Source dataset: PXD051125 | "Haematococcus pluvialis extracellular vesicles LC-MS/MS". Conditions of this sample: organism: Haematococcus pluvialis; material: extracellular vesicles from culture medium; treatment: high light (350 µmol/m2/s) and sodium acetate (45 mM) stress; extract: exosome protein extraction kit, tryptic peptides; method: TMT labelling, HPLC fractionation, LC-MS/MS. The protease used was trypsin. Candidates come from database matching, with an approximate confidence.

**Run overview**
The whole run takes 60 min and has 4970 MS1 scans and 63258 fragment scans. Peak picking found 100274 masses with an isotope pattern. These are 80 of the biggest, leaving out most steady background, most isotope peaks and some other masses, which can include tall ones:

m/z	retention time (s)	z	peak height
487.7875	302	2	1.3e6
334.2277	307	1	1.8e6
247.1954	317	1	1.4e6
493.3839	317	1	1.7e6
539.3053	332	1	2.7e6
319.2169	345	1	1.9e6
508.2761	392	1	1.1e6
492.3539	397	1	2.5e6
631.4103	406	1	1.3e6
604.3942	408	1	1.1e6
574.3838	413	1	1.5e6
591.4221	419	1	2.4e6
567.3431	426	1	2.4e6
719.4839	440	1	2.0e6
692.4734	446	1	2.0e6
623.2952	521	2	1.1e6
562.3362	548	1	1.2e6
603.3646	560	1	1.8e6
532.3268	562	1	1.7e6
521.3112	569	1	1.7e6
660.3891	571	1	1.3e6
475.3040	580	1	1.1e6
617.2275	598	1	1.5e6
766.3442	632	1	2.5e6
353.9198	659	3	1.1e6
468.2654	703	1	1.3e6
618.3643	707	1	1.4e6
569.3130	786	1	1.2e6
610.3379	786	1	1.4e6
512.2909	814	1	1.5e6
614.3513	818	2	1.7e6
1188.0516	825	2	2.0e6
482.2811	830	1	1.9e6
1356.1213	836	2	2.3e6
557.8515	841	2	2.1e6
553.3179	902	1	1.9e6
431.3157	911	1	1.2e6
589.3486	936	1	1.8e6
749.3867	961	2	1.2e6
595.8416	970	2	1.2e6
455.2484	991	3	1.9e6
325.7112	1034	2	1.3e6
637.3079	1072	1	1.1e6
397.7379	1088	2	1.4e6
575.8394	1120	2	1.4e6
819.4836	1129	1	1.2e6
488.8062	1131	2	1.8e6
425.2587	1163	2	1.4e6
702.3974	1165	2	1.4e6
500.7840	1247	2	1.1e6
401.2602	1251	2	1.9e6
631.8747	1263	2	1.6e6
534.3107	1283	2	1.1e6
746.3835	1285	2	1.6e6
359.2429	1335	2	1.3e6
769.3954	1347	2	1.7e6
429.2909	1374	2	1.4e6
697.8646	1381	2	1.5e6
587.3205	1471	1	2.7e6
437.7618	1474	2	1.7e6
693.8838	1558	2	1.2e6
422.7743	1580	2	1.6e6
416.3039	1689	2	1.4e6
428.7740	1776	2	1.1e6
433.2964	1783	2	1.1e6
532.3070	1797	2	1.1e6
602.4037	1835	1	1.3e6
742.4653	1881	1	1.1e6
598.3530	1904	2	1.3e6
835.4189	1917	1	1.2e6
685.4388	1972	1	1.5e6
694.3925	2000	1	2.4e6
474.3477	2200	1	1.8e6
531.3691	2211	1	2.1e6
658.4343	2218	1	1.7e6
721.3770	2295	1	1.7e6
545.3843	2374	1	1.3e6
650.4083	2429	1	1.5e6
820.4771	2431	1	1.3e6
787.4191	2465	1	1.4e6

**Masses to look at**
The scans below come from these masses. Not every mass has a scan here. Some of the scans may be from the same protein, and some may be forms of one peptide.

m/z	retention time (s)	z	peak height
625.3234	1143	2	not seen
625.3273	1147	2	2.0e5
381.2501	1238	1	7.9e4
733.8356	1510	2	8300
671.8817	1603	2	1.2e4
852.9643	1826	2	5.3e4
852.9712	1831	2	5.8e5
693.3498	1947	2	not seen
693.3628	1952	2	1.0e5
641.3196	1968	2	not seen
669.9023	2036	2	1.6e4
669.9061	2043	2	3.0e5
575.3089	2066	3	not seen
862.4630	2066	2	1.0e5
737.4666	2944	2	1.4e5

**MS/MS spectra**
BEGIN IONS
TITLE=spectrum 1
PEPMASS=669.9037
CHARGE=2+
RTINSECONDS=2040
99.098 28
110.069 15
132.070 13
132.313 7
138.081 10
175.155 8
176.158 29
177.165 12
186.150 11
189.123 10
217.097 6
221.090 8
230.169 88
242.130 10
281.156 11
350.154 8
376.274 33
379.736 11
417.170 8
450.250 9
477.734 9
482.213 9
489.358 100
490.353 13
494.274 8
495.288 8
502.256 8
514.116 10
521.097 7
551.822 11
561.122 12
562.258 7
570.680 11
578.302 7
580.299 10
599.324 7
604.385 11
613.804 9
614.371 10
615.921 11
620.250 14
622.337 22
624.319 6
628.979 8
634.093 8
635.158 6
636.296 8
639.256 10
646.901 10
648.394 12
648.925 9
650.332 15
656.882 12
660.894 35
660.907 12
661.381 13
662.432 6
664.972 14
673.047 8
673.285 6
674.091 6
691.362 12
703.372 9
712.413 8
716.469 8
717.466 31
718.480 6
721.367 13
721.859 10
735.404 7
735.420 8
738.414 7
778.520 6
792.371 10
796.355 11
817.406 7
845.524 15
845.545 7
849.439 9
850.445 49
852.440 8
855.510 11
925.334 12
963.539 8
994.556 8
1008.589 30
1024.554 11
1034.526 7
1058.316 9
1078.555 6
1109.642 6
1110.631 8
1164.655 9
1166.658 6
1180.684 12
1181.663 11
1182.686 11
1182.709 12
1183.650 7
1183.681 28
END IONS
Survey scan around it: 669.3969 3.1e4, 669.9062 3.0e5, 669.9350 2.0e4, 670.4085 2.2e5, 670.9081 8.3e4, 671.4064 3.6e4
Peptide matches:
1) [TMT6plex]-TYQIDLK[TMT6plex] (99%)
Annotation:
| m/z | ion |
|---|---|
| 489.358 | y2 |
| 230.169 | whole tag |
| 850.445 | b5 |
| 660.894 | precursor-H2O++ |
| 376.274 | y1 |
| 717.466 | y4 |
| 1008.589 | y6 |
| 622.337 | b3 |
| 845.524 | y5 |
| 661.381 | precursor-NH3++ |
| 604.385 | y3 |
| 494.274 | b2 |
| 735.420 | b4 |
| 963.539 | b6 |

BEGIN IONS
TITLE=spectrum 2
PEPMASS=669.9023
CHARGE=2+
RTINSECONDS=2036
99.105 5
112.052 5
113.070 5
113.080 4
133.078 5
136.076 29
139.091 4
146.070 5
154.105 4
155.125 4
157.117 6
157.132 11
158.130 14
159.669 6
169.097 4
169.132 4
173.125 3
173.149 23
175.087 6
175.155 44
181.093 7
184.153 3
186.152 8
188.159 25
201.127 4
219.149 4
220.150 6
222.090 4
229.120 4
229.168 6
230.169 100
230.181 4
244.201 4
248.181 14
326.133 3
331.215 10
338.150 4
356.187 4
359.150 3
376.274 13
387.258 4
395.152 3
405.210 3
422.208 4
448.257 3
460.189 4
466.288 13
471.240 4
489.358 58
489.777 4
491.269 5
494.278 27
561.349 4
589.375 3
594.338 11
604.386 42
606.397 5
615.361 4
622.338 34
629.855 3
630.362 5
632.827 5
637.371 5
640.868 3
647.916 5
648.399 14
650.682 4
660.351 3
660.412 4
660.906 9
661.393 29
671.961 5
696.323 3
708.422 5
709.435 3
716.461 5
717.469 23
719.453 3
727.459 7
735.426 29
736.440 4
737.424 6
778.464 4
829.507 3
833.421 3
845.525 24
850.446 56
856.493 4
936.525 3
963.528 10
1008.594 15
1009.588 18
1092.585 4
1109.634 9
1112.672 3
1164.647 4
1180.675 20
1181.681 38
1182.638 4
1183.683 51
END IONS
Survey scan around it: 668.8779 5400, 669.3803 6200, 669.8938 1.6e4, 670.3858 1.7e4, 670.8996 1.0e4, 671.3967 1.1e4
The same precursor as scan 1 and at about the same time. Recurring here: that scan's b5, b6, y1, y2, y3, y4, y5 and y6.
Peptide matches:
1) [TMT6plex]-TYQIDLK[TMT6plex] (99%)
Annotation:
| m/z | ion |
|---|---|
| 230.169 | whole tag |
| 489.358 | y2 |
| 850.446 | b5 |
| 604.386 | y3 |
| 622.338 | b3 |
| 735.426 | b4 |
| 661.393 | precursor-NH3++ |
| 136.076 | immonium Y |
| 494.278 | b2 |
| 845.525 | y5 |
| 717.469 | y4 |
| 1008.594 | y6 |
| 466.288 | a2 |
| 376.274 | y1 |
| 594.338 | a3 |
| 963.528 | b6 |
| 331.215 | b1 |
| 405.210 | YQI internal |
| 833.421 | b5-NH3 |

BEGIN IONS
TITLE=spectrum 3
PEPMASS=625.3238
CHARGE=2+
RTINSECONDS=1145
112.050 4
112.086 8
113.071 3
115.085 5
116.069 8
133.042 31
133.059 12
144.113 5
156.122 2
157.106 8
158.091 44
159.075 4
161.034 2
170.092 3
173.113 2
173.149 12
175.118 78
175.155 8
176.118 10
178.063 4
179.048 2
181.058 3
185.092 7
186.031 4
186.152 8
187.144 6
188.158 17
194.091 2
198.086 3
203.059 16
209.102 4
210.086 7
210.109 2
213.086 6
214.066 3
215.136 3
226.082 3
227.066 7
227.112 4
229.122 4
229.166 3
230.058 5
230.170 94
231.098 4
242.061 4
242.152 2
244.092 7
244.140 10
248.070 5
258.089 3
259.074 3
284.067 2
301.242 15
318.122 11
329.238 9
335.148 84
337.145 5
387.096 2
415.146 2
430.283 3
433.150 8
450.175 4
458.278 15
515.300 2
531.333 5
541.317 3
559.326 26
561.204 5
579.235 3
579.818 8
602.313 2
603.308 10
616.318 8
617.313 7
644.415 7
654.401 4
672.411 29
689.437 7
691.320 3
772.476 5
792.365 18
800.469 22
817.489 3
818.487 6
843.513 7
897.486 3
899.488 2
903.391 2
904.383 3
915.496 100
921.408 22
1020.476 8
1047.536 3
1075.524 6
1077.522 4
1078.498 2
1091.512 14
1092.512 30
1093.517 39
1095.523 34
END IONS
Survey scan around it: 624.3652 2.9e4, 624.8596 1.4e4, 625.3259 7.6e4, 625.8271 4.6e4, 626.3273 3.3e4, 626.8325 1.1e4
Peptide matches:
1) [TMT6plex]-VETLQDC[Carbamidomethyl]R (99%)
Annotation:
| m/z | ion |
|---|---|
| 915.496 | b6 |
| 230.170 | whole tag |
| 335.148 | y2 |
| 175.118 | y1 |
| 158.091 | y1-NH3 |
| 133.042 | immonium C(cam) |
| 672.411 | b4 |
| 559.326 | b3 |
| 800.469 | b5 |
| 921.408 | y7 |
| 792.365 | y6 |
| 458.278 | b2 |
| 301.242 | a1 |
| 318.122 | y2-NH3 |
| 329.238 | b1 |
| 112.086 | immonium R-NH3 |
| 616.318 | precursor-H2O++ |
| 157.106 | y1-H2O |
| 433.150 | y3-NH3 |
| 244.092 | QD internal |
| 644.415 | a4 |
| 213.086 | ET-H2O internal |
| 1075.524 | b7 |
| 187.144 | TL-CO internal |
| 561.204 | y4-NH3 |
| 772.476 | a5 |
| 531.333 | a3 |
| 654.401 | b4-H2O |
| 231.098 | ET internal |
| 450.175 | y3 |
| 430.283 | a2 |
| 691.320 | y5 |
| 215.136 | TL internal |
| 541.317 | b3-H2O |
| 897.486 | b6-H2O |
| 904.383 | y7-NH3 |
| 1047.536 | a7 |
| 903.391 | y7-H2O |

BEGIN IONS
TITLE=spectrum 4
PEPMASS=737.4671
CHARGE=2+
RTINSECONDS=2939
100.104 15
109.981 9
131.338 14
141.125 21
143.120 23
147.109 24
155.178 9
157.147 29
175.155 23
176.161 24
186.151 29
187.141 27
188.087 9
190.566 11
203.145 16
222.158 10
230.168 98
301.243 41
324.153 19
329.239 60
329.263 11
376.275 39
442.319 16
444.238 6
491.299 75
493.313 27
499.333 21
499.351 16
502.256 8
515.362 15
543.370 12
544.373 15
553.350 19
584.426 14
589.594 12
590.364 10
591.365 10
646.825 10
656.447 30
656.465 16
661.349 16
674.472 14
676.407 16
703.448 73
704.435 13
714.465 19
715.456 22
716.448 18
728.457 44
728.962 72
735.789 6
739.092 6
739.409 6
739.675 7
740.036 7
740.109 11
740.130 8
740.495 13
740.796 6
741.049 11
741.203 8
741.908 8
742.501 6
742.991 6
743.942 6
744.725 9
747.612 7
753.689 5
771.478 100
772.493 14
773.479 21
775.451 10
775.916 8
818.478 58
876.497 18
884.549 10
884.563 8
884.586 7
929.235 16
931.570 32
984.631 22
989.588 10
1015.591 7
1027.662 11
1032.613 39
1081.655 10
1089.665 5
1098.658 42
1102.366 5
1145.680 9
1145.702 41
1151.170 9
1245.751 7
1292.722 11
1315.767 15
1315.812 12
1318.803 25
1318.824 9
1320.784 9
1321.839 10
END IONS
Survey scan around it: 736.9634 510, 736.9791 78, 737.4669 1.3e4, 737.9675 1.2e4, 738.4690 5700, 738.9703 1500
Peptide matches:
1) [TMT6plex]-VITLDLVDK[TMT6plex] (99%)
Annotation:
| m/z | ion |
|---|---|
| 771.478 | b5 |
| 230.168 | whole tag |
| 491.299 | y2 |
| 703.448 | y4 |
| 728.962 | precursor-NH3++ |
| 329.239 | b1 |
| 818.478 | y5 |
| 728.457 | precursor-H2O++ |
| 1098.658 | b8 |
| 301.243 | a1 |
| 1145.702 | y8 |
| 1032.613 | y7 |
| 376.275 | y1 |
| 931.570 | y6 |
| 656.447 | b4 |
| 442.319 | b2 |
| 543.370 | b3 |
| 590.364 | y3 |
| 884.563 | b6 |
| 1015.591 | y7-NH3 |

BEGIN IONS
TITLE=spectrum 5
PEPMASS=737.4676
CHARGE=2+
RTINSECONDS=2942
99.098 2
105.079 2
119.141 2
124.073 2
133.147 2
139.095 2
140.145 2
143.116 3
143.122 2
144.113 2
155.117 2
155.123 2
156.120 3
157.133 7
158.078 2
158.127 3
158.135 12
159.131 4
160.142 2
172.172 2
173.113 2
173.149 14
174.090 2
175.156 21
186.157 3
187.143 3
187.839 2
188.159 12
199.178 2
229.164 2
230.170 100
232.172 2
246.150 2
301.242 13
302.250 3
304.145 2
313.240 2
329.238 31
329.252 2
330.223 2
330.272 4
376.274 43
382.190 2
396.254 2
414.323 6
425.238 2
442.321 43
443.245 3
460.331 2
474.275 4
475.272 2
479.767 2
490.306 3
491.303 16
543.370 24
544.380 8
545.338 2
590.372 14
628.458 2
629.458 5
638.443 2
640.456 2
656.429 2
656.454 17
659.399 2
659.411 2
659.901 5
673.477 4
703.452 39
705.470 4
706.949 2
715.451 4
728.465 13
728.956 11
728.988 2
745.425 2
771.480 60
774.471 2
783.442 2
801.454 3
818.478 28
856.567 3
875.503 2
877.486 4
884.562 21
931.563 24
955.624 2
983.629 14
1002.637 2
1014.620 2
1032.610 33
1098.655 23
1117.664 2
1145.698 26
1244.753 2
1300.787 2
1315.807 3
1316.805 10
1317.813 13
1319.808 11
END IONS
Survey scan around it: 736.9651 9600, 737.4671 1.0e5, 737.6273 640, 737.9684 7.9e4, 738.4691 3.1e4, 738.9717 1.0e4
Same precursor as scan 4 and at about the same time. Recurring here: scan 4's y1, y2, y3, y4, y5, y6, y7 and y8.
Peptide matches:
1) [TMT6plex]-VITLDLVDK[TMT6plex] (99%)
Annotation:
| m/z | ion |
|---|---|
| 230.170 | whole tag |
| 771.480 | b5 |
| 442.321 | b2 |
| 376.274 | y1 |
| 703.452 | y4 |
| 1032.610 | y7 |
| 329.238 | b1 |
| 818.478 | y5 |
| 1145.698 | y8 |
| 543.370 | b3 |
| 931.563 | y6 |
| 1098.655 | b8 |
| 884.562 | b6 |
| 656.454 | b4 |
| 491.303 | y2 |
| 983.629 | b7 |
| 590.372 | y3 |
| 301.242 | a1 |
| 728.465 | precursor-H2O++ |
| 728.956 | precursor-NH3++ |
| 414.323 | a2 |
| 474.275 | y2-NH3 |
| 801.454 | y5-NH3 |
| 856.567 | a6 |
| 628.458 | a4 |
| 638.443 | b4-H2O |

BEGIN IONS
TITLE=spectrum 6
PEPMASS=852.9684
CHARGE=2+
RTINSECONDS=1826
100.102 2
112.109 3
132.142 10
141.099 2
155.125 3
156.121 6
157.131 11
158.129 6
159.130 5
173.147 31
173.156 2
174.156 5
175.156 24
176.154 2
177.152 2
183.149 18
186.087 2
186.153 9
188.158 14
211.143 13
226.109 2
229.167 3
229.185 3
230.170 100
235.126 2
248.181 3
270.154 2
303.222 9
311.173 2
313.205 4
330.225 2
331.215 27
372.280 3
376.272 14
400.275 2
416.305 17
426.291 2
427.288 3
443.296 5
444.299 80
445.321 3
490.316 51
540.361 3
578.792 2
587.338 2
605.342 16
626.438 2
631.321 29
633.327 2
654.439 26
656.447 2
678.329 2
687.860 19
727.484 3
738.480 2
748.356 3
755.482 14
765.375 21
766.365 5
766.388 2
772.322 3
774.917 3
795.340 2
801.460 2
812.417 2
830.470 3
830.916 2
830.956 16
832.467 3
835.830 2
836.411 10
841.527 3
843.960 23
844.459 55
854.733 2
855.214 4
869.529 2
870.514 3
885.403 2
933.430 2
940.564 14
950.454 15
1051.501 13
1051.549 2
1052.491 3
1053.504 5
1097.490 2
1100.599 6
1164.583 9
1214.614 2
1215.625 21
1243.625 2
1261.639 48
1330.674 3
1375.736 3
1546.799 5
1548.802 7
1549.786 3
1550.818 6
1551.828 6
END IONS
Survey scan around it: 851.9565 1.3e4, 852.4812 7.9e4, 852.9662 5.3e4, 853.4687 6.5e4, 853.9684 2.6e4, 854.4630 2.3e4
Peptide matches:
1) [TMT6plex]-TLPLTNAC[Carbamidomethyl]DNK[TMT6plex] (99%)
Annotation:
| m/z | ion |
|---|---|
| 230.170 | whole tag |
| 444.299 | b2 |
| 844.459 | precursor-NH3++ |
| 490.316 | y2 |
| 1261.639 | y9 |
| 631.321 | y9++ |
| 331.215 | b1 |
| 654.439 | b4 |
| 843.960 | precursor-H2O++ |
| 765.375 | y4 |
| 1215.625 | b9 |
| 687.860 | y10++ |
| 183.149 | LP-CO internal |
| 416.305 | a2 |
| 605.342 | y3 |
| 950.454 | y6 |
| 376.272 | y1 |
| 940.564 | b7 |
| 755.482 | b5 |
| 1051.501 | y7 |
| 211.143 | LP internal |
| 836.411 | y5 |
| 303.222 | a1 |
| 1164.583 | y8 |
| 1100.599 | b8 |
| 841.527 | a6 |
| 748.356 | y4-NH3 |
| 869.529 | b6 |
| 426.291 | b2-H2O |
| 933.430 | y6-NH3 |
| 186.087 | NA internal |
| 626.438 | a4 |
| 587.338 | y3-H2O |
| 1243.625 | y9-H2O |

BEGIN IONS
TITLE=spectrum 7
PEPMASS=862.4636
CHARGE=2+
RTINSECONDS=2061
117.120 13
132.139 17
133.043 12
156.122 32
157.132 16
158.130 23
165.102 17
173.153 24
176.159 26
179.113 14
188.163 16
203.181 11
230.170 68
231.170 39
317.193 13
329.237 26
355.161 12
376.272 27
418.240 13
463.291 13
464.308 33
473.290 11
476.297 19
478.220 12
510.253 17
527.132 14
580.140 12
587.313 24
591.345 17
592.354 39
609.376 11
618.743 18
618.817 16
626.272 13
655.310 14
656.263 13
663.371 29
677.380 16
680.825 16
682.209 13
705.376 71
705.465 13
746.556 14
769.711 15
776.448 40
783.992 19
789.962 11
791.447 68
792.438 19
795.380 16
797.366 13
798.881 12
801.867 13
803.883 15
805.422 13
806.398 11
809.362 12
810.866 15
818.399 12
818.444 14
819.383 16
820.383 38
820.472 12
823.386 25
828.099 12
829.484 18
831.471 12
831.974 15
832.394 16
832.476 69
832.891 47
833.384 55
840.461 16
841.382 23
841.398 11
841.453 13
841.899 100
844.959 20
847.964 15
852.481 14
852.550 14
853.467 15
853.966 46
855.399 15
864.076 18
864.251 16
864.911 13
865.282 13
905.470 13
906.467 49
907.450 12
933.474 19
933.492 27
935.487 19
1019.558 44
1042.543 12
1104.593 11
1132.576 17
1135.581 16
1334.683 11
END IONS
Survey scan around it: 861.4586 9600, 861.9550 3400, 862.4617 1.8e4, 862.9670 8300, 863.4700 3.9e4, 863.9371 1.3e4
Peptide matches:
1) [TMT6plex]-VFNDIDQAESK[TMT6plex] (95%)
Annotation:
| m/z | ion |
|---|---|
| 705.376 | b4 |
| 230.170 | whole tag |
| 791.447 | y5 |
| 906.467 | y6 |
| 853.966 | precursor-NH3++ |
| 1019.558 | y7 |
| 592.354 | y3 |
| 376.272 | y1 |
| 933.492 | b6 |
| 329.237 | b1 |
| 1132.576 | b8 |
| 677.380 | a4 |
| 853.467 | precursor-H2O++ |
| 1104.593 | a8 |

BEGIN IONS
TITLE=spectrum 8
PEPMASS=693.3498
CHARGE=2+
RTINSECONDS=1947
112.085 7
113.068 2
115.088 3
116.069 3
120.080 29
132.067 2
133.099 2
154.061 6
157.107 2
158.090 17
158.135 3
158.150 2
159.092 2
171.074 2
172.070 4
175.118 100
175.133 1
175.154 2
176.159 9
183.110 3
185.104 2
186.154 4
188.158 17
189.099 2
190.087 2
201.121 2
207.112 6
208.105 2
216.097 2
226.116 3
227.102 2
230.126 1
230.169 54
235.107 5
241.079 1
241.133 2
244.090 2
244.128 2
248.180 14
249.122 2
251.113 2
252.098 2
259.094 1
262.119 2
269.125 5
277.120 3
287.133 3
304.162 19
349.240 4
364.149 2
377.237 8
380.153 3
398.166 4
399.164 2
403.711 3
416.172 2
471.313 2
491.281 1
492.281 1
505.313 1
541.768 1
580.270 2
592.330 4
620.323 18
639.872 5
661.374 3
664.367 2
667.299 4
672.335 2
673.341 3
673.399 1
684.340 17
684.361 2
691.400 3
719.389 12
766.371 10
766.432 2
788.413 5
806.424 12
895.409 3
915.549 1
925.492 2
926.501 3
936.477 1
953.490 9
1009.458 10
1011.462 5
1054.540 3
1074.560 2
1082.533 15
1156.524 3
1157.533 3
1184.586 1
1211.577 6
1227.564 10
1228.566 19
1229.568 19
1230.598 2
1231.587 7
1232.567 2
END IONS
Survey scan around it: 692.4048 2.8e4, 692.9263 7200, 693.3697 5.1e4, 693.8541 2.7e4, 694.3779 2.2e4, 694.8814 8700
Peptide matches:
1) [TMT6plex]-FNEVSFEER (99%)
Annotation:
| m/z | ion |
|---|---|
| 175.118 | y1 |
| 230.169 | whole tag |
| 120.080 | immonium F |
| 304.162 | y2 |
| 620.323 | b3 |
| 158.090 | y1-NH3 |
| 684.340 | precursor-H2O++ |
| 1082.533 | b7 |
| 806.424 | b5 |
| 719.389 | b4 |
| 766.371 | y6 |
| 1009.458 | y8 |
| 953.490 | b6 |
| 377.237 | b1 |
| 112.085 | immonium R-NH3 |
| 207.112 | SF-CO internal |
| 1211.577 | b8 |
| 788.413 | b5-H2O |
| 235.107 | SF internal |
| 667.299 | y5 |
| 592.330 | a3 |
| 349.240 | a1 |
| 1054.540 | a7 |
| 287.133 | y2-NH3 |
| 895.409 | y7 |
| 691.400 | a4 |
| 277.120 | FE internal |
| 244.090 | NE internal |
| 159.092 | y1-NH3 isotope |
| 580.270 | y4 |
| 416.172 | y3-NH3 |
| 925.492 | a6 |
| 157.107 | y1-H2O |
| 216.097 | NE-CO internal |
| 364.149 | SFE internal |
| 249.122 | FE-CO internal |
| 491.281 | b2 |
| 259.094 | EE internal |

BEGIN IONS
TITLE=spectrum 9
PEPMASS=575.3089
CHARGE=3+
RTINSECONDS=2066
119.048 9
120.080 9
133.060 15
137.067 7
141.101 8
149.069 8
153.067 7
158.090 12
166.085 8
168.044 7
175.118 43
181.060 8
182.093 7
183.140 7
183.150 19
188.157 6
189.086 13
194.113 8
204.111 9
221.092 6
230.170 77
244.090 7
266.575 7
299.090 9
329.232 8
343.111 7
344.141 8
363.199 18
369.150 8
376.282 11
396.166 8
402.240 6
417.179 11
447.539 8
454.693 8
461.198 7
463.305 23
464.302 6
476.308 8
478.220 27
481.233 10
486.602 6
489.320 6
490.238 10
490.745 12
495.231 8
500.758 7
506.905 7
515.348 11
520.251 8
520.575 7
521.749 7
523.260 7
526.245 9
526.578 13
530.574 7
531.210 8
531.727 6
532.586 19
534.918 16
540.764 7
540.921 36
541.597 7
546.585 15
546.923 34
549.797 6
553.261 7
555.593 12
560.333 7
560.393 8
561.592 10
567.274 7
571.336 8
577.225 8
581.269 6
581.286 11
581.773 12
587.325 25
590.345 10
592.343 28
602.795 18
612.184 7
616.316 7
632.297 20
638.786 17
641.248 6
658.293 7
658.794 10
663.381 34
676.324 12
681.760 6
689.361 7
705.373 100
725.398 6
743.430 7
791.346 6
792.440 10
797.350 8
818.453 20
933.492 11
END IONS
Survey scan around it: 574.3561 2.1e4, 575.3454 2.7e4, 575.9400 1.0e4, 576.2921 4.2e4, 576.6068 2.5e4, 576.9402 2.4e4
The same neutral mass as scan 7, in a different charge state and at about the same time. The peaks in common include that scan's b1, b4, b6, y1 and y3.
Peptide matches:
1) [TMT6plex]-VFNDIDQAESK[TMT6plex] (99%)
Annotation:
| m/z | ion |
|---|---|
| 705.373 | b4 |
| 230.170 | whole tag |
| 663.381 | y4 |
| 592.343 | y3 |
| 463.305 | y2 |
| 818.453 | b5 |
| 933.492 | b6 |
| 376.282 | y1 |
| 590.345 | b3 |
| 120.080 | immonium F |
| 476.308 | b2 |
| 329.232 | b1 |
| 344.141 | DID internal |

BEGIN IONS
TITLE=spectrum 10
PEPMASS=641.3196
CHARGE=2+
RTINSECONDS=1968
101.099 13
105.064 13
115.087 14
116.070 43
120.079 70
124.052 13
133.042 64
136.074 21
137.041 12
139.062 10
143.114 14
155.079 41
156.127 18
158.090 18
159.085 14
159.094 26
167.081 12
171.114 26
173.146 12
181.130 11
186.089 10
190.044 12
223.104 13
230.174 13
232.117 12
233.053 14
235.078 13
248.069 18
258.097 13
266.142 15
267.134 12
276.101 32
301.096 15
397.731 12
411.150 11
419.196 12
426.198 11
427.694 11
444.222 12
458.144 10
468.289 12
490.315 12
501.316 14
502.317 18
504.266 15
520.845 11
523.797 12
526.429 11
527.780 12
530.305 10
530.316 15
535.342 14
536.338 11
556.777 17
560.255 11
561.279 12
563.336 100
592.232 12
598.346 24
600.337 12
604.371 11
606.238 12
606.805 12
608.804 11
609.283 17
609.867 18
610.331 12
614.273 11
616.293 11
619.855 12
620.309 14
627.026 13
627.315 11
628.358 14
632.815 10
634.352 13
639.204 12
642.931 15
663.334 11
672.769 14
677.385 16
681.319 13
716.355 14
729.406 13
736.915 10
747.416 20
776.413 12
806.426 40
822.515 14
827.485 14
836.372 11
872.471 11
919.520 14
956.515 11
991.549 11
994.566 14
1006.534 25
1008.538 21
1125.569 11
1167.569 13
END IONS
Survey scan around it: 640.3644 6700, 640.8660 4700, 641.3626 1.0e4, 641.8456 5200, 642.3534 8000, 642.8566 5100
Peptide matches:
1) [TMT6plex]-SFVPSTASC[Carbamidomethyl]P (95%)
Annotation:
| m/z | ion |
|---|---|
| 563.336 | b3 |
| 120.079 | immonium F |
| 133.042 | immonium C(cam) |
| 116.070 | y1 |
| 276.101 | y2 |
| 1006.534 | b8 |
| 747.416 | b5 |
| 535.342 | a3 |
| 919.520 | b7 |
| 729.406 | b5-H2O |
| 632.815 | precursor-NH3++ |

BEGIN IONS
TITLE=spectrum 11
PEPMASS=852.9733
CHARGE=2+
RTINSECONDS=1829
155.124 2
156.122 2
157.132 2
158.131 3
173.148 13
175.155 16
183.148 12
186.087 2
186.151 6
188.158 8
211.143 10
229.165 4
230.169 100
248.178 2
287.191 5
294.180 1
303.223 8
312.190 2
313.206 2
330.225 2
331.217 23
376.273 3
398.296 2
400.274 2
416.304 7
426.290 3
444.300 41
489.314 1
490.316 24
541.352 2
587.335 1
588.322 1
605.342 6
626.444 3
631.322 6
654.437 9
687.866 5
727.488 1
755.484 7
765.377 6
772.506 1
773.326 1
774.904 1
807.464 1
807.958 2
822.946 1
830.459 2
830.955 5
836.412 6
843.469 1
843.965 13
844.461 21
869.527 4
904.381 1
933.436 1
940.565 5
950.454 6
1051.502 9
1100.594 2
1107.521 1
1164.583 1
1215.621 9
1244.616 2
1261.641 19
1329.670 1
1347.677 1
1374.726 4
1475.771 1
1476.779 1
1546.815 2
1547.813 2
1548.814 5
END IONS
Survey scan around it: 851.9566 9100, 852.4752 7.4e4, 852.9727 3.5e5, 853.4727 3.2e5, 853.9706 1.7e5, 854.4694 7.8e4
Same precursor as scan 6 and at about the same time. The peaks in common include scan 6's y4, y5, y6, y7, y8, y9, y9++ and y10++.
Peptide matches:
1) [TMT6plex]-TLPLTNAC[Carbamidomethyl]DNK[TMT6plex] (99%)
Annotation:
| m/z | ion |
|---|---|
| 230.169 | whole tag |
| 444.300 | b2 |
| 490.316 | y2 |
| 331.217 | b1 |
| 844.461 | precursor-NH3++ |
| 1261.641 | y9 |
| 843.965 | precursor-H2O++ |
| 183.148 | LP-CO internal |
| 211.143 | LP internal |
| 654.437 | b4 |
| 1051.502 | y7 |
| 1215.621 | b9 |
| 303.223 | a1 |
| 416.304 | a2 |
| 755.484 | b5 |
| 950.454 | y6 |
| 836.412 | y5 |
| 765.377 | y4 |
| 631.322 | y9++ |
| 605.342 | y3 |
| 687.866 | y10++ |
| 940.565 | b7 |
| 869.527 | b6 |
| 1374.726 | y10 |
| 376.273 | y1 |
| 426.290 | b2-H2O |
| 626.444 | a4 |
| 541.352 | b3 |
| 1244.616 | y9-NH3 |
| 186.087 | NA internal |
| 1100.594 | b8 |
| 312.190 | PLT internal |
| 1164.583 | y8 |
| 587.335 | y3-H2O |
| 727.488 | a5 |
| 933.436 | y6-NH3 |
| 294.180 | PLT-H2O internal |
| 1329.670 | b10 |
| 588.322 | y3-NH3 |

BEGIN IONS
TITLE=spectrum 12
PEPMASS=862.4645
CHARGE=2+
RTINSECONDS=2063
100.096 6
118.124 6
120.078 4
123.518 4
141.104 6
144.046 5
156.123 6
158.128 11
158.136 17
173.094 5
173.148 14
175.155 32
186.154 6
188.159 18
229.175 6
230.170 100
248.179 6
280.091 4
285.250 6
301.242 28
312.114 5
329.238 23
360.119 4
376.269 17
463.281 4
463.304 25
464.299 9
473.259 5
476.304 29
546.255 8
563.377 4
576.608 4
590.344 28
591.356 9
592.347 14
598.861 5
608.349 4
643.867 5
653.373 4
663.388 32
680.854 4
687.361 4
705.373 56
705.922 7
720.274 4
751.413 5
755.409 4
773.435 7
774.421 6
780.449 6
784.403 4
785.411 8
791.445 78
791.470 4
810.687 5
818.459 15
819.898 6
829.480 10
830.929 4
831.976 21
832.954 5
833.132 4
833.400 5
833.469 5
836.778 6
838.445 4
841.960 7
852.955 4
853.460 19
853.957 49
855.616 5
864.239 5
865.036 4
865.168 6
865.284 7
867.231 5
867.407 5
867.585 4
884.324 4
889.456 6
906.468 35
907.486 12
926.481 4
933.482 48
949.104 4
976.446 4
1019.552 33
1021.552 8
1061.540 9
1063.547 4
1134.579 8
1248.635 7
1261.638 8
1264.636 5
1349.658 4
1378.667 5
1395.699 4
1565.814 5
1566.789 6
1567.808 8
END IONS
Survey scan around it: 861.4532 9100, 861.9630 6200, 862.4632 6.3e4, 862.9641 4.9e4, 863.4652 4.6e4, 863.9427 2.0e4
The same precursor as scan 7 and at about the same time. The peaks in common include that scan's b1, b4, b6, y1, y3, y5, y6 and y7.
Peptide matches:
1) [TMT6plex]-VFNDIDQAESK[TMT6plex] (99%)
Annotation:
| m/z | ion |
|---|---|
| 230.170 | whole tag |
| 791.445 | y5 |
| 705.373 | b4 |
| 853.957 | precursor-NH3++ |
| 933.482 | b6 |
| 906.468 | y6 |
| 1019.552 | y7 |
| 663.388 | y4 |
| 476.304 | b2 |
| 301.242 | a1 |
| 590.344 | b3 |
| 463.304 | y2 |
| 329.238 | b1 |
| 853.460 | precursor-H2O++ |
| 376.269 | y1 |
| 818.459 | b5 |
| 592.347 | y3 |
| 1061.540 | b7 |
| 1134.579 | y8 |
| 773.435 | y5-H2O |
| 1248.635 | y9 |
| 774.421 | y5-NH3 |
| 1378.667 | y10-NH3 |
| 1395.699 | y10 |
| 120.078 | immonium F |
| 687.361 | b4-H2O |

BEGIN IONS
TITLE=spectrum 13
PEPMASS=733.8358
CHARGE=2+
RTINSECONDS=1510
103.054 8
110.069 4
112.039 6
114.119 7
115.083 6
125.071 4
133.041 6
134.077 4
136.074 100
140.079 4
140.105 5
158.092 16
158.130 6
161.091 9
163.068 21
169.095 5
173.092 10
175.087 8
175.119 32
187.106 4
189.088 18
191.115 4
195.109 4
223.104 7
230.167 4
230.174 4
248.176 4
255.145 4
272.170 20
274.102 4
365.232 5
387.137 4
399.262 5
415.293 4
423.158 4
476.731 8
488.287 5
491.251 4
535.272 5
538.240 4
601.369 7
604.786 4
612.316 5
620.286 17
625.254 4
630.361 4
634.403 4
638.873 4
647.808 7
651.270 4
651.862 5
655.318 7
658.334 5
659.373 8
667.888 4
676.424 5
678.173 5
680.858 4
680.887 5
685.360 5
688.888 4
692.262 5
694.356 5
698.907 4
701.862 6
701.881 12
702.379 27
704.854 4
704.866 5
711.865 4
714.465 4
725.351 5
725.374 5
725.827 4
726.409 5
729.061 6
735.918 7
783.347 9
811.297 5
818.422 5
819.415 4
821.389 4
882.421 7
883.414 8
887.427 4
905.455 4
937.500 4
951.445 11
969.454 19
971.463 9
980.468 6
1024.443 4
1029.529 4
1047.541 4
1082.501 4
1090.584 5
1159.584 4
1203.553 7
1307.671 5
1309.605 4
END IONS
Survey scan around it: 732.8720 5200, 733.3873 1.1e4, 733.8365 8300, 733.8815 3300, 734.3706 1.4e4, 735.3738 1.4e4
Peptide matches:
1) [TMT6plex]-NM[Oxidation]EYVSYATSG (99%)
Annotation:
| m/z | ion |
|---|---|
| 136.074 | immonium Y |
| 163.068 | y2 |
| 969.454 | b6 |
| 620.286 | b3 |
| 951.445 | b6-H2O |
| 783.347 | b4 |
| 882.421 | b5 |
| 1203.553 | b8 |
| 818.422 | b5-CH4SO |
| 491.251 | b2 |
| 905.455 | b6-CH4SO |

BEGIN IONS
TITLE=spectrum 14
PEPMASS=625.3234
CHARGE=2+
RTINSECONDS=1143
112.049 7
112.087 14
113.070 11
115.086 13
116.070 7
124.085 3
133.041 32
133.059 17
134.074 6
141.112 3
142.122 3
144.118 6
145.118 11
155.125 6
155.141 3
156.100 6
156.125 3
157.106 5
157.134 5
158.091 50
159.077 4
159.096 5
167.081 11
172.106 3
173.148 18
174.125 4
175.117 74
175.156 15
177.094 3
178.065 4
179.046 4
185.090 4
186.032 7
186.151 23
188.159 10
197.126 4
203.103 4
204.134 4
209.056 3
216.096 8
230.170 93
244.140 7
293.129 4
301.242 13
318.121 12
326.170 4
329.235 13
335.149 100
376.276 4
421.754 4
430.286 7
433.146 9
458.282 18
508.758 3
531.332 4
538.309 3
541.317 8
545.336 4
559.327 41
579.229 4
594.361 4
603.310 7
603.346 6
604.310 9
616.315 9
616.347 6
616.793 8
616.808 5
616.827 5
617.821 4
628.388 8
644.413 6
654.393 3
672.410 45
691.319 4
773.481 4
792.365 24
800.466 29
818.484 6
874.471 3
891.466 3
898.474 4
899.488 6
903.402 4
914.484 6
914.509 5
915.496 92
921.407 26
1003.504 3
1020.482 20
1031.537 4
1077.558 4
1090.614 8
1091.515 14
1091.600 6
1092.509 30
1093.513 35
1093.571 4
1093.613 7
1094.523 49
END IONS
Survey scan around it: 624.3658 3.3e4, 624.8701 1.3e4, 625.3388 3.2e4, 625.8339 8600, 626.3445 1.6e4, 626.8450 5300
The same precursor as scan 3 and at about the same time. The peaks in common include that scan's b4, b5, b6, y1, y2, y5, y6 and y7.
Peptide matches:
1) [TMT6plex]-VETLQDC[Carbamidomethyl]R (99%)
Annotation:
| m/z | ion |
|---|---|
| 335.149 | y2 |
| 230.170 | whole tag |
| 915.496 | b6 |
| 175.117 | y1 |
| 158.091 | y1-NH3 |
| 672.410 | b4 |
| 559.327 | b3 |
| 133.041 | immonium C(cam) |
| 800.466 | b5 |
| 921.407 | y7 |
| 792.365 | y6 |
| 458.282 | b2 |
| 112.087 | immonium R-NH3 |
| 329.235 | b1 |
| 301.242 | a1 |
| 318.121 | y2-NH3 |
| 616.315 | precursor-H2O++ |
| 433.146 | y3-NH3 |
| 541.317 | b3-H2O |
| 430.286 | a2 |
| 644.413 | a4 |
| 159.096 | y1-NH3 isotope |
| 616.808 | precursor-NH3++ |
| 898.474 | b6-NH3 |
| 531.332 | a3 |
| 691.319 | y5 |
| 903.402 | y7-H2O |
| 654.393 | b4-H2O |

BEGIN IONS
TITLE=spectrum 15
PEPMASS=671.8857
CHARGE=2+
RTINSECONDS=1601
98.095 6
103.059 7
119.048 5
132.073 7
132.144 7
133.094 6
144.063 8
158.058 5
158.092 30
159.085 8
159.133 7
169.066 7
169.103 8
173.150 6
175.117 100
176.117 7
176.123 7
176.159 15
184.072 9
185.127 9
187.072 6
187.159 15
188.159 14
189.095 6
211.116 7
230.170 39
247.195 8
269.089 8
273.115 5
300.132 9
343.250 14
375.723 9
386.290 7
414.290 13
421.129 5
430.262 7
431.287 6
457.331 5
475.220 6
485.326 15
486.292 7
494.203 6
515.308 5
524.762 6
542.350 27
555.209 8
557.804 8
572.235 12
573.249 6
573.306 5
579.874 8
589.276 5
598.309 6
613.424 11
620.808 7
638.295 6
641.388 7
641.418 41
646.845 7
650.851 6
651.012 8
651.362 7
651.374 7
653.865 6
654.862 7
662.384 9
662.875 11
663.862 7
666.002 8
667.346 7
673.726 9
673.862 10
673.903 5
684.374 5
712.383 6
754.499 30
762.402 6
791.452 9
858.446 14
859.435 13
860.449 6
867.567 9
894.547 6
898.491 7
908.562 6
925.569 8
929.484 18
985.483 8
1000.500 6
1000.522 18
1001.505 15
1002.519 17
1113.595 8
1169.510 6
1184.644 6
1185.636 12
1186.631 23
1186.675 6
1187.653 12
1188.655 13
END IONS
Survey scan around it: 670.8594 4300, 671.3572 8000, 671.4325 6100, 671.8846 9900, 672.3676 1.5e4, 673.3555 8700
Peptide matches:
1) [TMT6plex]-LAAGVINGQDR (99%)
Annotation:
| m/z | ion |
|---|---|
| 175.117 | y1 |
| 641.418 | b5 |
| 230.170 | whole tag |
| 158.092 | y1-NH3 |
| 754.499 | b6 |
| 542.350 | b4 |
| 1000.522 | y10 |
| 929.484 | y9 |
| 485.326 | b3 |
| 343.250 | b1 |
| 858.446 | y8 |
| 414.290 | b2 |
| 572.235 | y5-NH3 |
| 613.424 | a5 |
| 662.875 | precursor-H2O++ |
| 300.132 | NGQ internal |
| 925.569 | b8 |
| 176.123 | y1 isotope |
| 386.290 | a2 |
| 475.220 | y4 |
| 273.115 | y2-NH3 |
| 457.331 | a3 |
| 589.276 | y5 |

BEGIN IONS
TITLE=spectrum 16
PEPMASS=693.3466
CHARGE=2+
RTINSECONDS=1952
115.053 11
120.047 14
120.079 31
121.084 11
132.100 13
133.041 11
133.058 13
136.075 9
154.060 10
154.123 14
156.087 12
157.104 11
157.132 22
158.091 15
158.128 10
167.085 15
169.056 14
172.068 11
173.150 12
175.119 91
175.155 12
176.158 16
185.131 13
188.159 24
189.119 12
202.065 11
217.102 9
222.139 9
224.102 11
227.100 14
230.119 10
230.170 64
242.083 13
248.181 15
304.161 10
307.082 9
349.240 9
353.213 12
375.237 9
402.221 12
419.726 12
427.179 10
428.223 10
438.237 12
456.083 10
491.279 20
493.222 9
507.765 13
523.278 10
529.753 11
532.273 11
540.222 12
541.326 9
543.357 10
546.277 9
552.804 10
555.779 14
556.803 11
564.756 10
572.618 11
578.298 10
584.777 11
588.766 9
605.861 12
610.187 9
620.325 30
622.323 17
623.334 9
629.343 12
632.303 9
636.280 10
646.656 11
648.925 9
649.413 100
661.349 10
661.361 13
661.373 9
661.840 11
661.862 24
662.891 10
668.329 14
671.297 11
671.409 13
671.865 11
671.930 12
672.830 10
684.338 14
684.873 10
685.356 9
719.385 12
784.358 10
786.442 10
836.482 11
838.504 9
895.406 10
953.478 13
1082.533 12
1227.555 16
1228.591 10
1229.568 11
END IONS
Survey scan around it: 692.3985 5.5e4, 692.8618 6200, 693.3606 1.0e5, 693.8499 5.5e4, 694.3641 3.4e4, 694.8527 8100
Same precursor as scan 8 and at about the same time. Shared peaks include scan 8's b2, b3, b4, b6, b7, y1, y2 and y7.
Peptide matches:
1) [TMT6plex]-FNEVSFEER (98%)
Annotation:
| m/z | ion |
|---|---|
| 175.119 | y1 |
| 230.170 | whole tag |
| 120.079 | immonium F |
| 620.325 | b3 |
| 491.279 | b2 |
| 158.091 | y1-NH3 |
| 684.338 | precursor-H2O++ |
| 953.478 | b6 |
| 719.385 | b4 |
| 1082.533 | b7 |
| 304.161 | y2 |
| 895.406 | y7 |
| 349.240 | a1 |

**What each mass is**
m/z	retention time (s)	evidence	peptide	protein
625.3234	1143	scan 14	[TMT6plex]-VETLQDC[Carbamidomethyl]R	acyl-CoA oxidase (A0A699ZBI5)
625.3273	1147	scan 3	[TMT6plex]-VETLQDC[Carbamidomethyl]R	acyl-CoA oxidase (A0A699ZBI5)
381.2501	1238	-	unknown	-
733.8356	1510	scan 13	[TMT6plex]-NM[Oxidation]EYVSYATSG	Uncharacterized protein (A0A699ZAP0)
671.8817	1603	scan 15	[TMT6plex]-LAAGVINGQDR	acyl-CoA oxidase (A0A699ZBI5)
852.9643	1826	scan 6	[TMT6plex]-TLPLTNAC[Carbamidomethyl]DNK[TMT6plex]	Uncharacterized protein (A0A6A0A9D6)
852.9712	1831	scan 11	[TMT6plex]-TLPLTNAC[Carbamidomethyl]DNK[TMT6plex]	Uncharacterized protein (A0A6A0A9D6)
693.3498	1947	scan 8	[TMT6plex]-FNEVSFEER	Uncharacterized protein (A0A699ZAP0)
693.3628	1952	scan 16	[TMT6plex]-FNEVSFEER	Uncharacterized protein (A0A699ZAP0)
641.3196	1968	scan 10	[TMT6plex]-SFVPSTASC[Carbamidomethyl]P	Uncharacterized protein (A0A6A0A9D6)
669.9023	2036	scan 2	[TMT6plex]-TYQIDLK[TMT6plex]	Uncharacterized protein (A0A6A0A9D6)
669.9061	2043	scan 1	[TMT6plex]-TYQIDLK[TMT6plex]	Uncharacterized protein (A0A6A0A9D6)
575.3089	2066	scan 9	[TMT6plex]-VFNDIDQAESK[TMT6plex]	Uncharacterized protein (A0A699ZAP0)
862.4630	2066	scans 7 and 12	[TMT6plex]-VFNDIDQAESK[TMT6plex]	Uncharacterized protein (A0A699ZAP0)
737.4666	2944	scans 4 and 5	[TMT6plex]-VITLDLVDK[TMT6plex]	Uncharacterized protein (A0A6A0A9D6)

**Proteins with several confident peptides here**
- Scans 1, 2, 4, 5, 6, 10 and 11: 4 peptides of Uncharacterized protein (HaLaN_27994, A0A6A0A9D6, Haematococcus lacustris). These scans cover residues 79-88, 239-258 and 382-388 of its 554 residues.
- Scans 3, 14 and 15: 2 peptides of acyl-CoA oxidase (HaLaN_12835, A0A699ZBI5, Haematococcus lacustris). These scans cover residues 29-36 and 205-215 of its 268 residues.
- Scans 7, 8, 9, 12, 13 and 16: 3 peptides of Uncharacterized protein (HaLaN_15599, A0A699ZAP0, Haematococcus lacustris). These scans cover residues 72-82 and 85-104 of its 139 residues.